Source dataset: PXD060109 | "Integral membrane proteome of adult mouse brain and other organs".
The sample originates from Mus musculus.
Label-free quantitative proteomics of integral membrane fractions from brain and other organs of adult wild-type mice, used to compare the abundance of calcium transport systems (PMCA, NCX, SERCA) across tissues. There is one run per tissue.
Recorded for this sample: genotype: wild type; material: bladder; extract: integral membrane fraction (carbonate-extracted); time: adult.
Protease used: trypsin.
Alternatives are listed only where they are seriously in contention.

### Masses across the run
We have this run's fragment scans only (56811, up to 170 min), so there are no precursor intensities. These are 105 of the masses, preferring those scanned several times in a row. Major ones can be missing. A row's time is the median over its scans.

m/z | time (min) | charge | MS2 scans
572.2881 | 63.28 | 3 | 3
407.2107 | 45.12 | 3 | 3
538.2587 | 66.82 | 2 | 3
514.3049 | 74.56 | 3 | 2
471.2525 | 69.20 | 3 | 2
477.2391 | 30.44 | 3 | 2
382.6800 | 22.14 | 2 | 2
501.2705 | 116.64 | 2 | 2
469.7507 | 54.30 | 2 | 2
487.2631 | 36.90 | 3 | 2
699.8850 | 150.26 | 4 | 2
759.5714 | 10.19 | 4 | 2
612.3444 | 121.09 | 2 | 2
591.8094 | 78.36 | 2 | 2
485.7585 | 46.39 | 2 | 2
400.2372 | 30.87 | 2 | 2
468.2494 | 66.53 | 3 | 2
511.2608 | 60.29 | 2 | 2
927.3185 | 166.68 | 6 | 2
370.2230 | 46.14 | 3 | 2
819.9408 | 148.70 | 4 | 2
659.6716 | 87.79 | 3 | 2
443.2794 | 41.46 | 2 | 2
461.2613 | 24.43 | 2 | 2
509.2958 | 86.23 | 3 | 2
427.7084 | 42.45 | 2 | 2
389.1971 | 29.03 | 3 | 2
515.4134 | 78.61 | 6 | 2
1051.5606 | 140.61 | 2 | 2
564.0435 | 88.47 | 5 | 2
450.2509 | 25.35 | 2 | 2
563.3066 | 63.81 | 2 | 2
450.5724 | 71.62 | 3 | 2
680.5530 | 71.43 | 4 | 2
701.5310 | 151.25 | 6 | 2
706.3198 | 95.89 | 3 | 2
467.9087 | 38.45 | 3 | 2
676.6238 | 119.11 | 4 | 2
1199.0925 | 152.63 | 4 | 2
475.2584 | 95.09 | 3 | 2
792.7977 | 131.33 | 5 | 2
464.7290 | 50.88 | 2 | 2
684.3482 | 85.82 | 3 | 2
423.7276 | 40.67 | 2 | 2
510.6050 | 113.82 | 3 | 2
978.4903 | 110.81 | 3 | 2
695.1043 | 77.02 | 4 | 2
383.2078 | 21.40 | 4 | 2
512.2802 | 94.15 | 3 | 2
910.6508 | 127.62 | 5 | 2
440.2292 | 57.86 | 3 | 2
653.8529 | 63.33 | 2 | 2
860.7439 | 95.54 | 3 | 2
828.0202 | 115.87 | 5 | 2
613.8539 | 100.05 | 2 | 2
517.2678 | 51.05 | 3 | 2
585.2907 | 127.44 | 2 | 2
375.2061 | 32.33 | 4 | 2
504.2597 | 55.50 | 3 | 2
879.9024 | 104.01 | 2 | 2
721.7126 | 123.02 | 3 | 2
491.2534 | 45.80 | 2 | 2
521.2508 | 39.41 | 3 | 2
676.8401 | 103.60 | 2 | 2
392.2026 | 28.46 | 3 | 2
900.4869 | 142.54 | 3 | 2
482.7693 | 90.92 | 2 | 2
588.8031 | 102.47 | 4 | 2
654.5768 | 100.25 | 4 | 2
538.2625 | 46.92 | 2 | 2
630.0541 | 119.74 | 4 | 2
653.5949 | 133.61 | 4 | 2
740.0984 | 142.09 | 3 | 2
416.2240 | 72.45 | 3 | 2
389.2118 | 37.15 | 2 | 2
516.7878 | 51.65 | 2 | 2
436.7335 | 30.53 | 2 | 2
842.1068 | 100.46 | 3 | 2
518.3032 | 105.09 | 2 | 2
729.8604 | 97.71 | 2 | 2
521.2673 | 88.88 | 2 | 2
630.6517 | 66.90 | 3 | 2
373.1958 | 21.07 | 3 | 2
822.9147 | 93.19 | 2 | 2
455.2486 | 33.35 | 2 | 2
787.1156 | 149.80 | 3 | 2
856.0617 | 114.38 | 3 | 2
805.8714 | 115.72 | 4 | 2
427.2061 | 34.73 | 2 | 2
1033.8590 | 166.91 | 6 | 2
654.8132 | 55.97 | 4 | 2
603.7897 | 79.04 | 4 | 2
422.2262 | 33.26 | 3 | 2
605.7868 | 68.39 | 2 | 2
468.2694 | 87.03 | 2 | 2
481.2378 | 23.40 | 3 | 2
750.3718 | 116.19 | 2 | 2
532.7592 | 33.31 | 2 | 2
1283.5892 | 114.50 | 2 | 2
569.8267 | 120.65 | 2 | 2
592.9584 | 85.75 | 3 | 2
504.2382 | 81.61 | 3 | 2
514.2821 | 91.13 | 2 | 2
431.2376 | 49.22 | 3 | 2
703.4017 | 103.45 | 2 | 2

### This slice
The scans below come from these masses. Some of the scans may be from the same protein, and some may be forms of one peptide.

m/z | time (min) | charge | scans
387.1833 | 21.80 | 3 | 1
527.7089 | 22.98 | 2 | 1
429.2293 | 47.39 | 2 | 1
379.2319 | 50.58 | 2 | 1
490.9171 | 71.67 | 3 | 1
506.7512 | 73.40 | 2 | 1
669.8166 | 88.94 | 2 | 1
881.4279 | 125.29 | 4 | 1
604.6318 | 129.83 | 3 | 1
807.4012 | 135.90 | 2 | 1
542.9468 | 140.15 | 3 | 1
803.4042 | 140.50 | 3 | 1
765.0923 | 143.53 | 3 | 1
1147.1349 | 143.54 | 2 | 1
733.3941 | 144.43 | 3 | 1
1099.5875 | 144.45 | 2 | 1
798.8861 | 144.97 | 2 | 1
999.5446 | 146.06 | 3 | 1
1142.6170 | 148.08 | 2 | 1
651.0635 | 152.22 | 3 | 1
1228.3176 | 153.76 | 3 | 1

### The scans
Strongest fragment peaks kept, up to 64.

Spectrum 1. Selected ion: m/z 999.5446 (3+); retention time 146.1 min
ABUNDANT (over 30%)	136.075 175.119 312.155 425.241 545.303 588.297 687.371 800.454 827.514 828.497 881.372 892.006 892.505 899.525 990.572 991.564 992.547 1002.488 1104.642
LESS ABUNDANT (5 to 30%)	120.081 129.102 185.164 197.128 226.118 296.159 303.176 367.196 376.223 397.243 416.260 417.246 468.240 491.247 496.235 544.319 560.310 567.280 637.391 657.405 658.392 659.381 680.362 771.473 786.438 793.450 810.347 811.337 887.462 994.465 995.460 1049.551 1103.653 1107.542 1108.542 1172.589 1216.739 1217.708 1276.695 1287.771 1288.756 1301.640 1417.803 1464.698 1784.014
Putative peptide: IVPVDIYVPGC[+57.0215]PPTAEALLYGILQ[+0.9840]LQR - leaning / IVPVDIYVPGC[+57.0215]PPTAEALLYGILQLQ[+0.9840]R - doubtful
The site of the modification is ambiguous.
From: NADH dehydrogenase [ubiquinone] iron-sulfur protein 7, mitochondrial (Ndufs7, Q9DC70)
Ions assigned (top candidate): y1 = 175.119, y2 = 303.176, y3 = 416.260, y4 = 545.303, y5 = 658.392, y6 = 771.473, y7 = 828.497, y8 = 991.564, y9 = 1104.642, y10 = 1217.708, y11 = 1288.756, y12 = 1417.803, y16 = 1784.014, y16^2+ = 892.505, y19^2+ = 1049.551, b6 = 637.391, b7 = 800.454, b8 = 899.525, y9-17^2+ = 544.319, y14-18^2+ = 786.438, a2 = 185.164, int(VP) = 197.128, int(PPT) = 296.159, int(PVD) = 312.155, int(PPTA) = 367.196, int(IYV) = 376.223, int(PVDI) = 425.241, int(VDIY) = 491.247, int(PPTAEA) = 567.280, int(PVDIYV) = 687.371, immonium Y = 136.075

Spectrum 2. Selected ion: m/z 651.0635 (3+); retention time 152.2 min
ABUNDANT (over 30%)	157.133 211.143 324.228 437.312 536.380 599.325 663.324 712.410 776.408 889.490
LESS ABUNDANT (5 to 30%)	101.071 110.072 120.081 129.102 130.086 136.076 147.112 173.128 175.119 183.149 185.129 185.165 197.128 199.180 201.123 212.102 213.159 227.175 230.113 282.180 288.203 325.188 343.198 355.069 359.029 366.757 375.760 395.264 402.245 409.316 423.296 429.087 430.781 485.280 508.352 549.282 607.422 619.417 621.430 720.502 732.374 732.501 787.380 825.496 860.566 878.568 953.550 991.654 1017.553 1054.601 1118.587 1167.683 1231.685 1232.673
Putative peptide: LAPLLLVLTQLINM[+15.9949]NLR - confident
From: UDP-glucose:glycoprotein glucosyltransferase 1 (Uggt1, Q6P5E4)
Ions assigned: y1 = 175.119, y2 = 288.203, y3 = 402.245, y4 = 549.282, y5 = 663.324, y6 = 776.408, y7 = 889.490, y8 = 1017.553, y9 = 1118.587, y10 = 1231.685, b2 = 185.129, b3 = 282.180, b4 = 395.264, b5 = 508.352, b6 = 621.430, b7 = 720.502, y4-64 = 485.280, y5-64 = 599.325, y6-64 = 712.410, y7-64 = 825.496, y8-64 = 953.550, y9-64 = 1054.601, y10-64 = 1167.683, a2 = 157.133, int(PLL) = 324.228, int(LTQ-18) = 325.188, int(LTQ) = 343.198, int(PLLL) = 437.312, int(PLLLV) = 536.380, immonium Q = 101.071

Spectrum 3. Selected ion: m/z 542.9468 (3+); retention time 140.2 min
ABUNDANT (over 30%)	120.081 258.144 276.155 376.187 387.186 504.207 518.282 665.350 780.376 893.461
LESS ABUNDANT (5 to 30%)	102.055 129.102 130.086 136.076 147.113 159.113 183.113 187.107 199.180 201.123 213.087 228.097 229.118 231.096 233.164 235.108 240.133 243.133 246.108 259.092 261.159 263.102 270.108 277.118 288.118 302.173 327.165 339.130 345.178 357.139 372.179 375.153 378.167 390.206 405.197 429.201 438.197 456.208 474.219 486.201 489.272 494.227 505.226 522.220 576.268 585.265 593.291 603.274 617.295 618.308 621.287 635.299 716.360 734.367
Putative peptide: VSGTEFIIDFLEEK - confident
From: Failed axon connections homolog (Faxc, Q3UMF9)
Ions assigned: y1 = 147.113, y2 = 276.155, y3 = 405.197, y4 = 518.282, y5 = 665.350, y6 = 780.376, y7 = 893.461, b2 = 187.107, b4 = 345.178, b5 = 474.219, b6 = 621.287, b7 = 734.367, y1-18 = 129.102, y1-17 = 130.086, y2-18 = 258.144, y3-18 = 387.186, b4-18 = 327.165, b5-18 = 456.208, b6-18 = 603.274, b7-18 = 716.360, a2 = 159.113, a6 = 593.291, int(ID-28) = 201.123, int(TE-18) = 213.087, int(SGT-18) = 228.097, int(ID) = 229.118, int(TE) = 231.096, int(FI-28) = 233.164, int(DF-28) = 235.108, int(LE) = 243.133, int(SGT) = 246.108, int(EE) = 259.092, int(FI) = 261.159, int(DF) = 263.102, int(GTE-18) = 270.108, int(EF) = 277.118, int(GTE) = 288.118, int(LEE) = 372.179, int(SGTE) = 375.153, int(IDF) = 376.187, int(TEF) = 378.167, int(FIID) = 489.272, int(DFLE) = 505.226, immonium E = 102.055, immonium F = 120.081

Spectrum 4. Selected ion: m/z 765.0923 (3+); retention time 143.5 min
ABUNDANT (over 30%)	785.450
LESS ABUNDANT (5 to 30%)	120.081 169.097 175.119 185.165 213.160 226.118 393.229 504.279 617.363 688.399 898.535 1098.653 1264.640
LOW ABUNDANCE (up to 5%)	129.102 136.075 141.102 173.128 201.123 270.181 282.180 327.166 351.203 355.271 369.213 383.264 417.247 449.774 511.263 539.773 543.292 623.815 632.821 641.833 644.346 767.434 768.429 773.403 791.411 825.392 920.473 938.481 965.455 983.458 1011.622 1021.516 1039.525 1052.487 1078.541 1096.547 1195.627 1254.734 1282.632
Putative peptide: IVGLC[+57.0215]TFFTGVSLLPAISIER - confident
From: Mas-related G-protein coupled receptor member F (Mrgprf, Q8VCJ6)
Ions assigned: y1 = 175.119, y3 = 417.247, y4 = 504.279, y5 = 617.363, y6 = 688.399, y7 = 785.450, y7^2+ = 393.229, y8 = 898.535, y8^2+ = 449.774, y9 = 1011.622, y10 = 1098.653, y12 = 1254.734, b2 = 213.160, b3 = 270.181, b4 = 383.264, b5 = 543.292, b6 = 644.346, b7 = 791.411, b8 = 938.481, b9 = 1039.525, b10 = 1096.547, b11 = 1195.627, y7-18 = 767.434, y7-17 = 768.429, b7-18 = 773.403, b8-18 = 920.473, b9-18 = 1021.516, b10-18 = 1078.541, b12-18 = 1264.640, a2 = 185.165, a4 = 355.271, int(PA-28) = 141.102, int(PA) = 169.097, int(SL-28) = 173.128, int(SL) = 201.123, int(LPA) = 282.180, int(PAIS) = 369.213, immonium F = 120.081

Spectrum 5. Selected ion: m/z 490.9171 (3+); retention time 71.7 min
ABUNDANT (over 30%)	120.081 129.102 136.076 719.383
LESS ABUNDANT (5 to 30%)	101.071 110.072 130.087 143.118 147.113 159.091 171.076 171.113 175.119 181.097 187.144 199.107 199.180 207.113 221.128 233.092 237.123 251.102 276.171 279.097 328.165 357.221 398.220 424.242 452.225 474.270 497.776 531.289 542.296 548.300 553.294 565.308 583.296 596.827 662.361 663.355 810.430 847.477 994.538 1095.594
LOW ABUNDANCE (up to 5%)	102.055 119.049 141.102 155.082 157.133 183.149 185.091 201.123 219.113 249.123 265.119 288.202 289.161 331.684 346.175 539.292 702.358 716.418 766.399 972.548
Putative peptide: YDPTFKGPIYNR - confident
From: Choline transporter-like protein 2 (Slc44a2, Q8BY89)
Ions assigned: y1 = 175.119, y2 = 289.161, y3 = 452.225, y4 = 565.308, y5 = 662.361, y5^2+ = 331.684, y6 = 719.383, y7 = 847.477, y7^2+ = 424.242, y8 = 994.538, y8^2+ = 497.776, y9 = 1095.594, y9^2+ = 548.300, y10^2+ = 596.827, y10^3+ = 398.220, b2 = 279.097, y6-17 = 702.358, y9-18^2+ = 539.292, a2 = 251.102, int(GP) = 155.082, int(PT-28) = 171.113, int(PT-18) = 181.097, int(PT) = 199.107, int(TF-28) = 221.128, int(TF) = 249.123, int(FK) = 276.171, int(PTF-18) = 328.165, int(PTF) = 346.175, int(PTFK) = 474.270, int(PTFKG) = 531.289, immonium F = 120.081, immonium Y = 136.076

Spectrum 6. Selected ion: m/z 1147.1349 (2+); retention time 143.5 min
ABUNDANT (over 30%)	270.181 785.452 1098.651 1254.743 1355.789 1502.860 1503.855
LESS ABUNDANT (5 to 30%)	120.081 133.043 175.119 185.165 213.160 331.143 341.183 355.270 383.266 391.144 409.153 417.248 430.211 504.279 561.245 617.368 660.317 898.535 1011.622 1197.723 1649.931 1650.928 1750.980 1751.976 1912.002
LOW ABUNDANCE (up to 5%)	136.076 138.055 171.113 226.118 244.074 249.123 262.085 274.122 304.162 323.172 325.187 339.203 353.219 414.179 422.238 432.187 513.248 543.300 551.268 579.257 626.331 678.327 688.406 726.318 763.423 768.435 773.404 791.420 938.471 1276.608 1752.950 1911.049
The same neutral mass as scan 4, in a different charge state and at about the same time. Recurring here: scan 4's y4, y5, y6, y7, y8, y9, y10 and y12.
Putative peptide: IVGLC[+57.0215]TFFTGVSLLPAISIER - confident
From: Mas-related G-protein coupled receptor member F (Mrgprf, Q8VCJ6)
Ions assigned: y1 = 175.119, y2 = 304.162, y3 = 417.248, y4 = 504.279, y5 = 617.368, y6 = 688.406, y7 = 785.452, y8 = 898.535, y9 = 1011.622, y10 = 1098.651, y11 = 1197.723, y12 = 1254.743, y13 = 1355.789, y14 = 1502.860, y15 = 1649.931, y16 = 1750.980, b2 = 213.160, b3 = 270.181, b4 = 383.266, b5 = 543.300, b7 = 791.420, b8 = 938.471, y7-17 = 768.435, b6-18 = 626.331, b7-18 = 773.404, a2 = 185.165, a4 = 355.270, a7 = 763.423, int(GL) = 171.113, int(C[+57.0215]T-18) = 244.074, int(TF) = 249.123, int(C[+57.0215]T) = 262.085, int(LC[+57.0215]) = 274.122, int(GLC[+57.0215]) = 331.143, int(C[+57.0215]TF-18) = 391.144, int(C[+57.0215]TF) = 409.153, int(VGLC[+57.0215]) = 430.211, immonium F = 120.081, immonium C(cam) = 133.043, y14 isotope = 1503.855, y15 isotope = 1650.928, y16 isotope = 1751.976

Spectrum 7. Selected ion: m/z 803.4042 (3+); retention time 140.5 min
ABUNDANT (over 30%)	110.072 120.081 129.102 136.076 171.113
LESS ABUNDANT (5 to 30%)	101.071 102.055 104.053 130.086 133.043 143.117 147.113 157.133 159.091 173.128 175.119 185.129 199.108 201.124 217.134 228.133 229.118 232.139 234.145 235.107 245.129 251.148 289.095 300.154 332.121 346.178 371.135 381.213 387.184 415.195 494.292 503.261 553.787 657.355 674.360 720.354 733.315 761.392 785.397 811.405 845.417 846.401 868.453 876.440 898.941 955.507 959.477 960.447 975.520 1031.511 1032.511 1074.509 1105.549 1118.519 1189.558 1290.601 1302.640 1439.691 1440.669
Putative peptide: TPFSIYFLHLASADGMYLFSK - confident
From: Mas-related G-protein coupled receptor member F (Mrgprf, Q8VCJ6)
Ions assigned: y1 = 147.113, y2 = 234.145, y3 = 381.213, y4 = 494.292, y5 = 657.355, y7 = 845.417, y8 = 960.447, y10 = 1118.519, y11 = 1189.558, y12 = 1302.640, y13 = 1439.691, y13^2+ = 720.354, y19^2+ = 1105.549, b2 = 199.108, b3 = 346.178, b9^2+ = 553.787, y1-18 = 129.102, y1-17 = 130.086, b4-18 = 415.195, a2 = 171.113, int(LA-28) = 157.133, int(SI-28) = 173.128, int(LA) = 185.129, int(SI) = 201.124, int(PF-28) = 217.134, int(FS) = 235.107, int(PF) = 245.129, int(LH) = 251.148, immonium M = 104.053, immonium H = 110.072, immonium F = 120.081, immonium Y = 136.076

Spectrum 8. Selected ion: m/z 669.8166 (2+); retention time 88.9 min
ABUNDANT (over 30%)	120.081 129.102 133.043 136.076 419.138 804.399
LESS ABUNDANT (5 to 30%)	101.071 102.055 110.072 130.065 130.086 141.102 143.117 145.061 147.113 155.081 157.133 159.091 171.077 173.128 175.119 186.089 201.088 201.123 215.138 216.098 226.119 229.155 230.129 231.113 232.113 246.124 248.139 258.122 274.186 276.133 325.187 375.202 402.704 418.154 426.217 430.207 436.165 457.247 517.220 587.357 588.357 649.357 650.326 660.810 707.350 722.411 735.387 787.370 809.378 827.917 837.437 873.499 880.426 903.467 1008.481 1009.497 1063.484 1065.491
Putative peptide: QFC[+57.0215]VPGFQNNK - confident
From: Choline transporter-like protein 2 (Slc44a2, Q8BY89)
Ions assigned: y1 = 147.113, y3 = 375.202, y5 = 650.326, y6 = 707.350, y7 = 804.399, y7^2+ = 402.704, y8 = 903.467, b2 = 276.133, b3 = 436.165, y1-18 = 129.102, y1-17 = 130.086, y7-17 = 787.370, b2-18 = 258.122, b3-18 = 418.154, b3-17 = 419.138, b4-18 = 517.220, a1 = 101.071, a2 = 248.139, prec-18^2+ = 660.810, int(PG) = 155.081, int(PGFQ) = 430.207, immonium F = 120.081, immonium C(cam) = 133.043

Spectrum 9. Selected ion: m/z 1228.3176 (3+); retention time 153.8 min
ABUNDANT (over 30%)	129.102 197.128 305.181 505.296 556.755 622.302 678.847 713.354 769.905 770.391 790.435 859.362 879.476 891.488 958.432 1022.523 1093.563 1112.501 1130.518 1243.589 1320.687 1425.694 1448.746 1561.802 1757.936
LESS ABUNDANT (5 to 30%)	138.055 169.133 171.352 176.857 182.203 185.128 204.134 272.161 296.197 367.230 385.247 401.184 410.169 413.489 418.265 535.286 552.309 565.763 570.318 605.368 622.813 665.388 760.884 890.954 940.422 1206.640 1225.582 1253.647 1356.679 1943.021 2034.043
Putative peptide: DGPSAGC[+57.0215]TIVTALLSLALGQPVLQNLAMTGEVSLTGK - confident
From: Lon protease homolog, mitochondrial (Lonp1, Q8CGK3)
Ions assigned: y2 = 204.134, y3 = 305.181, y4 = 418.265, y5 = 505.296, y8 = 790.435, y9 = 891.488, y10 = 1022.523, y11 = 1093.563, y12 = 1206.640, y13 = 1320.687, y14 = 1448.746, y15 = 1561.802, y17 = 1757.936, y17^2+ = 879.476, y19 = 1943.021, b9 = 859.362, b10 = 958.432, b12 = 1130.518, b13 = 1243.589, b14 = 1356.679, y1-18 = 129.102, b5-18 = 410.169, b10-18 = 940.422, b12-18 = 1112.501, b13-18 = 1225.582, b15-18 = 1425.694, int(PV-28) = 169.133, int(AL) = 185.128, int(PV) = 197.128, int(VTA) = 272.161, int(IVTA) = 385.247

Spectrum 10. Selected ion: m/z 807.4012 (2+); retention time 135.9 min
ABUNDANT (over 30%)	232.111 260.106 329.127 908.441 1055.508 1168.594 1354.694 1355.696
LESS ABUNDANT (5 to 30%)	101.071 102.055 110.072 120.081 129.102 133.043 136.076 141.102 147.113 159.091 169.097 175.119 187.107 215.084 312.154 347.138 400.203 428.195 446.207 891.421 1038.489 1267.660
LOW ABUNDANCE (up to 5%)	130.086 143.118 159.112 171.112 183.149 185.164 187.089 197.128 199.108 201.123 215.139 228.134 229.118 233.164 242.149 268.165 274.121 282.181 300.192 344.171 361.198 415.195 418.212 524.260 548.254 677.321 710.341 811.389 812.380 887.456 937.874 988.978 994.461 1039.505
Putative peptide: C[+57.0215]VSVIFPTWYWR - confident
From: Mas-related G-protein coupled receptor member F (Mrgprf, Q8VCJ6)
Ions assigned: y1 = 175.119, y2 = 361.198, y3 = 524.260, y4 = 710.341, y5 = 811.389, y6 = 908.441, y7 = 1055.508, y8 = 1168.594, y9 = 1267.660, y10 = 1354.694, b2 = 260.106, b3 = 347.138, b4 = 446.207, y2-17 = 344.171, y6-17 = 891.421, y7-17 = 1038.489, b3-18 = 329.127, b4-18 = 428.195, a1 = 133.043, a2 = 232.111, a4 = 418.212, int(VS-28) = 159.112, int(VS-18) = 169.097, int(PT-28) = 171.112, int(VS) = 187.107, int(PT) = 199.108, int(SVI-18) = 282.181, int(SVI) = 300.192, int(PTWY) = 548.254, immonium F = 120.081, immonium Y = 136.076, immonium W = 159.091, y10 isotope = 1355.696

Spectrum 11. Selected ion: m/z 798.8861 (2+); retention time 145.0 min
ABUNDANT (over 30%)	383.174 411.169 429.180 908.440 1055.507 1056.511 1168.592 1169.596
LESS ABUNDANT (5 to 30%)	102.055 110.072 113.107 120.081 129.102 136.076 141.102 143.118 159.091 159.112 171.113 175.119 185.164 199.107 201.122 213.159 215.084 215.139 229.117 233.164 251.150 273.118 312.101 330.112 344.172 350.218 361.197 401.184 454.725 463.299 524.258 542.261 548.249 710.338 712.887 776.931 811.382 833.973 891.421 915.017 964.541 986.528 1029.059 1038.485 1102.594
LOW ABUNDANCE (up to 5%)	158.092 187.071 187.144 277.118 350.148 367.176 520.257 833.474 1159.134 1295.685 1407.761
Relative to scan 10, the neutral mass is about 17.03 Da lighter. Shared peaks include that scan's y1, y2, y3, y4, y5, y6, y7 and y8. Moved by the same mass: that scan's b3 to 330.112, b4 to 429.180.
Putative peptide: C[+39.9949]VSVIFPTWYWR - leaning
From: Mas-related G-protein coupled receptor member F (Mrgprf, Q8VCJ6), if the peptide is right
Ions assigned: y1 = 175.119, y2 = 361.197, y3 = 524.258, y4 = 710.338, y5 = 811.382, y6 = 908.440, y6^2+ = 454.725, y7 = 1055.507, y8 = 1168.592, b3 = 330.112, b4 = 429.180, b5 = 542.261, y1-17 = 158.092, y2-17 = 344.172, y6-17 = 891.421, y7-17 = 1038.485, b3-18 = 312.101, b4-18 = 411.169, a2 = 215.084, a4 = 401.184, int(PT-28) = 171.113, int(VI-28) = 185.164, int(PT) = 199.107, int(VI) = 213.159, int(WY) = 350.148, int(PTWY) = 548.249, immonium F = 120.081, immonium Y = 136.076, immonium W = 159.091, y7 isotope = 1056.511, y8 isotope = 1169.596

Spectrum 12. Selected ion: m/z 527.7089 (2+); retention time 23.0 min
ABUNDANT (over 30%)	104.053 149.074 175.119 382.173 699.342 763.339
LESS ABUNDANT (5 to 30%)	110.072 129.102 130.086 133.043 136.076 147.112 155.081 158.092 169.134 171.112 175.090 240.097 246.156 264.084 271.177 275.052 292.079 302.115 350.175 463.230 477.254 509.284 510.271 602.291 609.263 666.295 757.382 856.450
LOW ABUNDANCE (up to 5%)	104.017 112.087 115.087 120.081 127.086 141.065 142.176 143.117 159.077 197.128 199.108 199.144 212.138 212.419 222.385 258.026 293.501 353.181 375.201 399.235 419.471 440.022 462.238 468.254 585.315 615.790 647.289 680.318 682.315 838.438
Putative peptide: MC[+57.0215]PGM[+15.9949]SEAR - confident
From: Mas-related G-protein coupled receptor member F (Mrgprf, Q8VCJ6)
Ions assigned: y1 = 175.119, y2 = 246.156, y3 = 375.201, y4 = 462.238, y5 = 609.263, y6 = 666.295, y7 = 763.339, y7^2+ = 382.173, b2 = 292.079, y1-17 = 158.092, y6-64 = 602.291, y7-64 = 699.342, y7-64^2+ = 350.175, a2 = 264.084, int(PGM[+15.9949]) = 302.115, immonium M = 104.053, immonium R-17 = 112.087, immonium C(cam) = 133.043

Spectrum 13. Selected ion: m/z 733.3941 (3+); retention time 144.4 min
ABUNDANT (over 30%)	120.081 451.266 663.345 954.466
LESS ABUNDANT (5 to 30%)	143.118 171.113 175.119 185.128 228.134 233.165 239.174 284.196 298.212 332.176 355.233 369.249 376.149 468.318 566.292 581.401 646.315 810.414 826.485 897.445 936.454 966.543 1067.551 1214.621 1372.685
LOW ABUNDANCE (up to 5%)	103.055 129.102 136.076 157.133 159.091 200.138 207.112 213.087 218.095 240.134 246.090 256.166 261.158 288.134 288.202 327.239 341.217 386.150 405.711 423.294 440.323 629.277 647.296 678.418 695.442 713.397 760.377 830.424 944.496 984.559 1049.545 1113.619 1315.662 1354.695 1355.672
Putative peptide: AVIALLNMGTFLGSFPDYIR - confident
From: Mas-related G-protein coupled receptor member F (Mrgprf, Q8VCJ6)
Ions assigned: y1 = 175.119, y2 = 288.202, y3 = 451.266, y4 = 566.292, y5 = 663.345, y5^2+ = 332.176, y6 = 810.414, y6^2+ = 405.711, y7 = 897.445, y8 = 954.466, y9 = 1067.551, y10 = 1214.621, y11 = 1315.662, y12 = 1372.685, b2 = 171.113, b3 = 284.196, b4 = 355.233, b5 = 468.318, b6 = 581.401, b7 = 695.442, b8 = 826.485, b10 = 984.559, y5-17 = 646.315, y8-18 = 936.454, y9-18 = 1049.545, y12-17 = 1355.672, b7-17 = 678.418, b10-18 = 966.543, b11-18 = 1113.619, a2 = 143.118, a4 = 327.239, a5 = 440.323, int(IA-28) = 157.133, int(IA) = 185.128, int(LN-28) = 200.138, int(PD) = 213.087, int(NM-28) = 218.095, int(LN) = 228.134, int(FL-28) = 233.165, int(NM) = 246.090, int(FL) = 261.158, int(IAL) = 298.212, int(LLN) = 341.217, int(PDY) = 376.149, immonium F = 120.081, immonium Y = 136.076

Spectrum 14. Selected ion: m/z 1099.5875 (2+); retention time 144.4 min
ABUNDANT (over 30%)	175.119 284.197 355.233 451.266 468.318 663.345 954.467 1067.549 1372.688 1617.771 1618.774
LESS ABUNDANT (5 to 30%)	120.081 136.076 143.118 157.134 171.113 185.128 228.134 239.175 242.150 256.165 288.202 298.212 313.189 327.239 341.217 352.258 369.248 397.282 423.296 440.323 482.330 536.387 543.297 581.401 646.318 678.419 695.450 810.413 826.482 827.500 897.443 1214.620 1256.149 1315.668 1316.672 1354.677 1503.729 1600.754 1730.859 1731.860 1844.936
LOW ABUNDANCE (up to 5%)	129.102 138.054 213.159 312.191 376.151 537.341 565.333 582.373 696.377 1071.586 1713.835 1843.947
The same neutral mass as scan 13, in a different charge state and at about the same time. Shared peaks include scan 13's y5, y6, y7, y8, y9, y10, y11 and y12.
Putative peptide: AVIALLNMGTFLGSFPDYIR - confident
From: Mas-related G-protein coupled receptor member F (Mrgprf, Q8VCJ6)
Ions assigned: y1 = 175.119, y2 = 288.202, y3 = 451.266, y5 = 663.345, y6 = 810.413, y7 = 897.443, y8 = 954.467, y9 = 1067.549, y10 = 1214.620, y11 = 1315.668, y12 = 1372.688, y13 = 1503.729, y14 = 1617.771, y15 = 1730.859, y16 = 1843.947, b2 = 171.113, b3 = 284.197, b4 = 355.233, b5 = 468.318, b6 = 581.401, b7 = 695.450, b8 = 826.482, y5-17 = 646.318, y12-18 = 1354.677, y14-17 = 1600.754, y15-17 = 1713.835, b7-17 = 678.419, a2 = 143.118, a4 = 327.239, a5 = 440.323, int(IA-28) = 157.134, int(IA) = 185.128, int(VI) = 213.159, int(LN) = 228.134, int(IAL) = 298.212, int(LLN) = 341.217, int(PDY) = 376.151, int(VIAL) = 397.282, immonium F = 120.081, immonium Y = 136.076, y11 isotope = 1316.672, y14 isotope = 1618.774, y15 isotope = 1731.860, y16 isotope = 1844.936

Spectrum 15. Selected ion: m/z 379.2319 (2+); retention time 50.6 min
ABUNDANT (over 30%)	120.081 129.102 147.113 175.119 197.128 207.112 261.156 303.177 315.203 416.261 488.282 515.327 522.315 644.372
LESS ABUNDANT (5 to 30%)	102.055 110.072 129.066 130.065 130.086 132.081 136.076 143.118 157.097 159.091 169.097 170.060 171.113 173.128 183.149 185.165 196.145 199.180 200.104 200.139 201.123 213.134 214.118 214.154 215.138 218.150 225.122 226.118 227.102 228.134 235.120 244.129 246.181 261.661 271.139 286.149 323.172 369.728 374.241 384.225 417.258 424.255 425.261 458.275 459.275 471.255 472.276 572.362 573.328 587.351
Putative peptide: LGVNLNK - confident
From: Failed axon connections homolog (Faxc, Q3UMF9)
Ions assigned: y1 = 147.113, y2 = 261.156, y3 = 374.241, y4 = 488.282, y5 = 587.351, y6 = 644.372, b2 = 171.113, b4 = 384.225, y1-18 = 129.102, y1-17 = 130.086, y2-17 = 244.129, y4-17 = 471.255, a2 = 143.118, int(GVN) = 271.139

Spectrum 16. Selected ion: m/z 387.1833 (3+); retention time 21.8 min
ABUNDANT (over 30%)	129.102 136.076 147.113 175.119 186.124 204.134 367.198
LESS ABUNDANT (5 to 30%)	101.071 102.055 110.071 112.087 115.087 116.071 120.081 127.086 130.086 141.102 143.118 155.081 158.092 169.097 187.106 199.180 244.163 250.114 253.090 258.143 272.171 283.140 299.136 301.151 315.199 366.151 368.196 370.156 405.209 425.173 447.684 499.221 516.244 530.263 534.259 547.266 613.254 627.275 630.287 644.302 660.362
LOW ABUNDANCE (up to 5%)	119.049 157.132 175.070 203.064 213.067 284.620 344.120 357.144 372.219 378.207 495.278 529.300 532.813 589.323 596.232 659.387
Putative peptide: GKDSQNYYGK - confident
From: Choline transporter-like protein 2 (Slc44a2, Q8BY89)
Ions assigned: y1 = 147.113, y2 = 204.134, y3 = 367.198, y4 = 530.263, y5 = 644.302, b2 = 186.124, b3 = 301.151, b5 = 516.244, b6 = 630.287, y1-18 = 129.102, y1-17 = 130.086, y2-17 = 187.106, y5-17 = 627.275, b2-17 = 169.097, b3-18 = 283.140, b6-17 = 613.254, int(DS-28) = 175.070, int(DS) = 203.064, immonium Q = 101.071, immonium Y = 136.076

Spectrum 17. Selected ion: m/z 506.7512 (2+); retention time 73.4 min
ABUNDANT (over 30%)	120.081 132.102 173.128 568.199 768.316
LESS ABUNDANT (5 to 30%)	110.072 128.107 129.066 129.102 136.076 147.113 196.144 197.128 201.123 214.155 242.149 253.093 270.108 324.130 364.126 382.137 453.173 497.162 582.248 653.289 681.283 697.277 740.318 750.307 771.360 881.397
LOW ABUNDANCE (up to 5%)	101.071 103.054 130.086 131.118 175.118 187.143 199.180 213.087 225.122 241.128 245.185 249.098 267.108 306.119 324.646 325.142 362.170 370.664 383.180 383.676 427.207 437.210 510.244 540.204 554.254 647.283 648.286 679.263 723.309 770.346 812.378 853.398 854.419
Putative peptide: SIDEHDAII - confident
From: Porimin (Tmem123, Q91Z22)
Ions assigned: y1 = 132.102, y2 = 245.185, y7 = 812.378, b2 = 201.123, b5 = 582.248, b6 = 697.277, b7 = 768.316, b8 = 881.397, b6-18 = 679.263, b7-18 = 750.307, a2 = 173.128, a5 = 554.254, a7 = 740.318, int(EH-18) = 249.098, int(HD) = 253.093, int(EH) = 267.108, int(HDA) = 324.130, int(DEH-18) = 364.126, int(DEH) = 382.137, int(HDAI) = 437.210, int(EHDA) = 453.173, int(DEHD) = 497.162, immonium H = 110.072

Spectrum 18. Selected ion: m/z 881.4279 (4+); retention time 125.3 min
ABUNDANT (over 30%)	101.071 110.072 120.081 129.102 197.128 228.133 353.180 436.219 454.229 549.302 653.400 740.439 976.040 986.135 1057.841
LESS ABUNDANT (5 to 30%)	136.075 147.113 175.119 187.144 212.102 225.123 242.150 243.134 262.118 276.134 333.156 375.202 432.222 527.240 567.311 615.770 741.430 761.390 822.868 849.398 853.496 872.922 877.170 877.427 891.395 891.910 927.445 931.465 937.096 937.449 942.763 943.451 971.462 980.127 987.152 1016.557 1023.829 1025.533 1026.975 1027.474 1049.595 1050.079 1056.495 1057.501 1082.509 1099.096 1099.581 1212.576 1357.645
Putative peptide: [-17.0265]-QLQTLFQEEKELGTLHTEETQEGSQKHEEL - fairly confident
From: UDP-glucose:glycoprotein glucosyltransferase 1 (Uggt1, Q6P5E4)
Ions assigned: y4 = 527.240, y8 = 927.445, y9 = 1056.495, y14^2+ = 822.868, y15^2+ = 891.395, y18^2+ = 1026.975, y24^3+ = 937.096, y25^3+ = 986.135, y26^3+ = 1023.829, y27^3+ = 1057.501, b2 = 225.123, b3 = 353.180, b4 = 454.229, b5 = 567.311, b11 = 1357.645, y2-18 = 243.134, b4-18 = 436.219, b5-18 = 549.302, b9-18 = 1082.509, b16-17^2+ = 931.465, a2 = 197.128, prec-17^4+ = 877.170, int(LQ) = 242.150, int(FQ) = 276.134, immonium Q = 101.071, immonium H = 110.072, immonium F = 120.081, prec-17^4+ isotope = 877.427, y18^2+ isotope = 1027.474, y27^3+ isotope = 1057.841

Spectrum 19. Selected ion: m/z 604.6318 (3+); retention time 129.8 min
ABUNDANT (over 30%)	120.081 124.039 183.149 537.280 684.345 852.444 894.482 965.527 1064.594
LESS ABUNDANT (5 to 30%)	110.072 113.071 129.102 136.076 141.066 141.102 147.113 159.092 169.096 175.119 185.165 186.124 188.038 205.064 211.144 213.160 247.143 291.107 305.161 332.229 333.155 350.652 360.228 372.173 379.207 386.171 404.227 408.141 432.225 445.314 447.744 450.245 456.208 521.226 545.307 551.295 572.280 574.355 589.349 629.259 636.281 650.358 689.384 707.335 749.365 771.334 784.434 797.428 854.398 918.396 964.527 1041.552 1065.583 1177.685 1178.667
Putative peptide: KPDDM[+15.9949]PAFPLFSAFGR - confident
From: Choline transporter-like protein 2 (Slc44a2, Q8BY89)
Ions assigned: y1 = 175.119, y3 = 379.207, y4 = 450.245, y5 = 537.280, y6 = 684.345, y7 = 797.428, y8 = 894.482, y8^2+ = 447.744, y9 = 1041.552, b4 = 456.208, b6^2+ = 350.652, b7 = 771.334, b7^2+ = 386.171, b8 = 918.396, b7-64 = 707.335, b8-64 = 854.398, immonium F = 120.081

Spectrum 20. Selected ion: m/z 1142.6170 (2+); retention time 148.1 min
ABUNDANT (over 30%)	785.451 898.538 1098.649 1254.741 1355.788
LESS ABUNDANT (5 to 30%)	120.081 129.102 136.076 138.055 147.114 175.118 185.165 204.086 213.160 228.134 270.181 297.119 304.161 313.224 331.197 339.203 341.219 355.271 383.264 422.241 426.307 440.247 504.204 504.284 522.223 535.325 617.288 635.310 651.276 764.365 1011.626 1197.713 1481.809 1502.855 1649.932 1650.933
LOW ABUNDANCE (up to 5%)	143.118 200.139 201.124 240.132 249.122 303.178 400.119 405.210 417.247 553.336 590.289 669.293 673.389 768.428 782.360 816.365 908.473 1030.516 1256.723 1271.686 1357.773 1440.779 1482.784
Relative to scan 4, the neutral mass is about 9.04 Da lighter. Shared peaks include scan 4's y1, y3, y4, y7, y8, y9, y10 and y12. Moved by the same mass: that scan's b6 to 635.310.
Putative peptide: IVGLC[+47.9847]TFFTGVSLLPAISIER - fairly confident
From: Mas-related G-protein coupled receptor member F (Mrgprf, Q8VCJ6)
Ions assigned: y1 = 175.118, y2 = 304.161, y3 = 417.247, y4 = 504.284, y7 = 785.451, y8 = 898.538, y9 = 1011.626, y10 = 1098.649, y11 = 1197.713, y12 = 1254.741, y13 = 1355.788, y14 = 1502.855, y15 = 1649.932, b2 = 213.160, b3 = 270.181, b4 = 383.264, b6 = 635.310, y7-17 = 768.428, b6-18 = 617.288, b7-18 = 764.365, a2 = 185.165, a4 = 355.271, int(SL) = 201.124, int(TF) = 249.122, int(C[+47.9847]TF) = 400.119, int(FTGV) = 405.210, immonium F = 120.081, y15 isotope = 1650.933

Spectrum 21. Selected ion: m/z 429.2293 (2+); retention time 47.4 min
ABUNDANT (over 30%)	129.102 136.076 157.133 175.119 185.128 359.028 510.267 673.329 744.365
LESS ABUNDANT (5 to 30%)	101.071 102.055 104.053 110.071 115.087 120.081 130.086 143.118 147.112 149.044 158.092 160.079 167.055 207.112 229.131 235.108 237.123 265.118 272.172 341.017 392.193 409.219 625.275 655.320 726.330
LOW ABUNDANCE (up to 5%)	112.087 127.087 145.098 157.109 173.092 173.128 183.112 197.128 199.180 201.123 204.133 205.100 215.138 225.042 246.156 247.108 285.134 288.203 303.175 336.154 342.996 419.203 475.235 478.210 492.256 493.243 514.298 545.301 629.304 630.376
Putative peptide: IAYTYAR - confident
From: Lon protease homolog, mitochondrial (Lonp1, Q8CGK3)
Ions assigned: y1 = 175.119, y2 = 246.156, y3 = 409.219, y4 = 510.267, y5 = 673.329, y6 = 744.365, b2 = 185.128, y1-18 = 157.109, y1-17 = 158.092, y2-17 = 229.131, y3-17 = 392.193, y4-18 = 492.256, y4-17 = 493.243, y5-18 = 655.320, a2 = 157.133, int(AY-28) = 207.112, int(AY) = 235.108, int(YT-28) = 237.123, int(YT-18) = 247.108, int(YT) = 265.118, int(AYT) = 336.154, immonium R-17 = 112.087, immonium Y = 136.076

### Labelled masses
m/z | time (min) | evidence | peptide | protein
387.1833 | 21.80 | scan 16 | GKDSQNYYGK | Slc44a2
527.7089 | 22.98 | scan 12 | MC[+57.0215]PGM[+15.9949]SEAR | Mrgprf
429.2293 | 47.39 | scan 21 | IAYTYAR | Lonp1
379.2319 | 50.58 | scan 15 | LGVNLNK | Faxc
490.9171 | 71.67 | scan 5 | YDPTFKGPIYNR | Slc44a2
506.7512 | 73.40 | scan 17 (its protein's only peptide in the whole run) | SIDEHDAII | Tmem123 (rests on one peptide)
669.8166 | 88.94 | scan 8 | QFC[+57.0215]VPGFQNNK | Slc44a2
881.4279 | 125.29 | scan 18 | [-17.0265]-QLQTLFQEEKELGTLHTEETQEGSQKHEEL | Uggt1
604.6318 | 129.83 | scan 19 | KPDDM[+15.9949]PAFPLFSAFGR | Slc44a2
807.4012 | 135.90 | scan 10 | C[+57.0215]VSVIFPTWYWR | Mrgprf
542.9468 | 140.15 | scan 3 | VSGTEFIIDFLEEK | Faxc
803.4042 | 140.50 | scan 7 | TPFSIYFLHLASADGMYLFSK | Mrgprf
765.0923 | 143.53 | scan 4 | IVGLC[+57.0215]TFFTGVSLLPAISIER | Mrgprf
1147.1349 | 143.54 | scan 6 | IVGLC[+57.0215]TFFTGVSLLPAISIER | Mrgprf
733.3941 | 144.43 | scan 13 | AVIALLNMGTFLGSFPDYIR | Mrgprf
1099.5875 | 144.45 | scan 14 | AVIALLNMGTFLGSFPDYIR | Mrgprf
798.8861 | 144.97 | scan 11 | C[+39.9949]VSVIFPTWYWR (uncertain) | Mrgprf, if the peptide is right
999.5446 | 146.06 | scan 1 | IVPVDIYVPGC[+57.0215]PPTAEALLYGILQ[+0.9840]LQR (site uncertain) | Ndufs7
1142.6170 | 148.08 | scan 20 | IVGLC[+47.9847]TFFTGVSLLPAISIER | Mrgprf
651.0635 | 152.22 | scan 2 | LAPLLLVLTQLINM[+15.9949]NLR | Uggt1
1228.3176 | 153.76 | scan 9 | DGPSAGC[+57.0215]TIVTALLSLALGQPVLQNLAMTGEVSLTGK | Lonp1

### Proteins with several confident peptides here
- Scans 2 and 18: 2 peptides of UDP-glucose:glycoprotein glucosyltransferase 1 (Uggt1, Q6P5E4). These scans cover residues 1003-1019 and 1522-1551 of its 1551 residues.
- Scans 3 and 15: 2 peptides of Failed axon connections homolog (Faxc, Q3UMF9). These scans cover residues 157-177 of its 409 residues.
- Scans 4, 6, 7, 10, 12, 13, 14 and 20: 5 peptides of Mas-related G-protein coupled receptor member F (Mrgprf, Q8VCJ6). These scans cover residues 17-25, 76-116 and 121-153 of its 343 residues. Scan 11 may belong here too.
- Scans 5, 8, 16 and 19: 4 peptides of Choline transporter-like protein 2 (Slc44a2, Q8BY89). These scans cover residues 2-11, 18-29, 137-147 and 481-496 of its 706 residues.
- Scans 9 and 21: 2 peptides of Lon protease homolog, mitochondrial (Lonp1, Q8CGK3). These scans cover residues 805-811 and 841-877 of its 949 residues.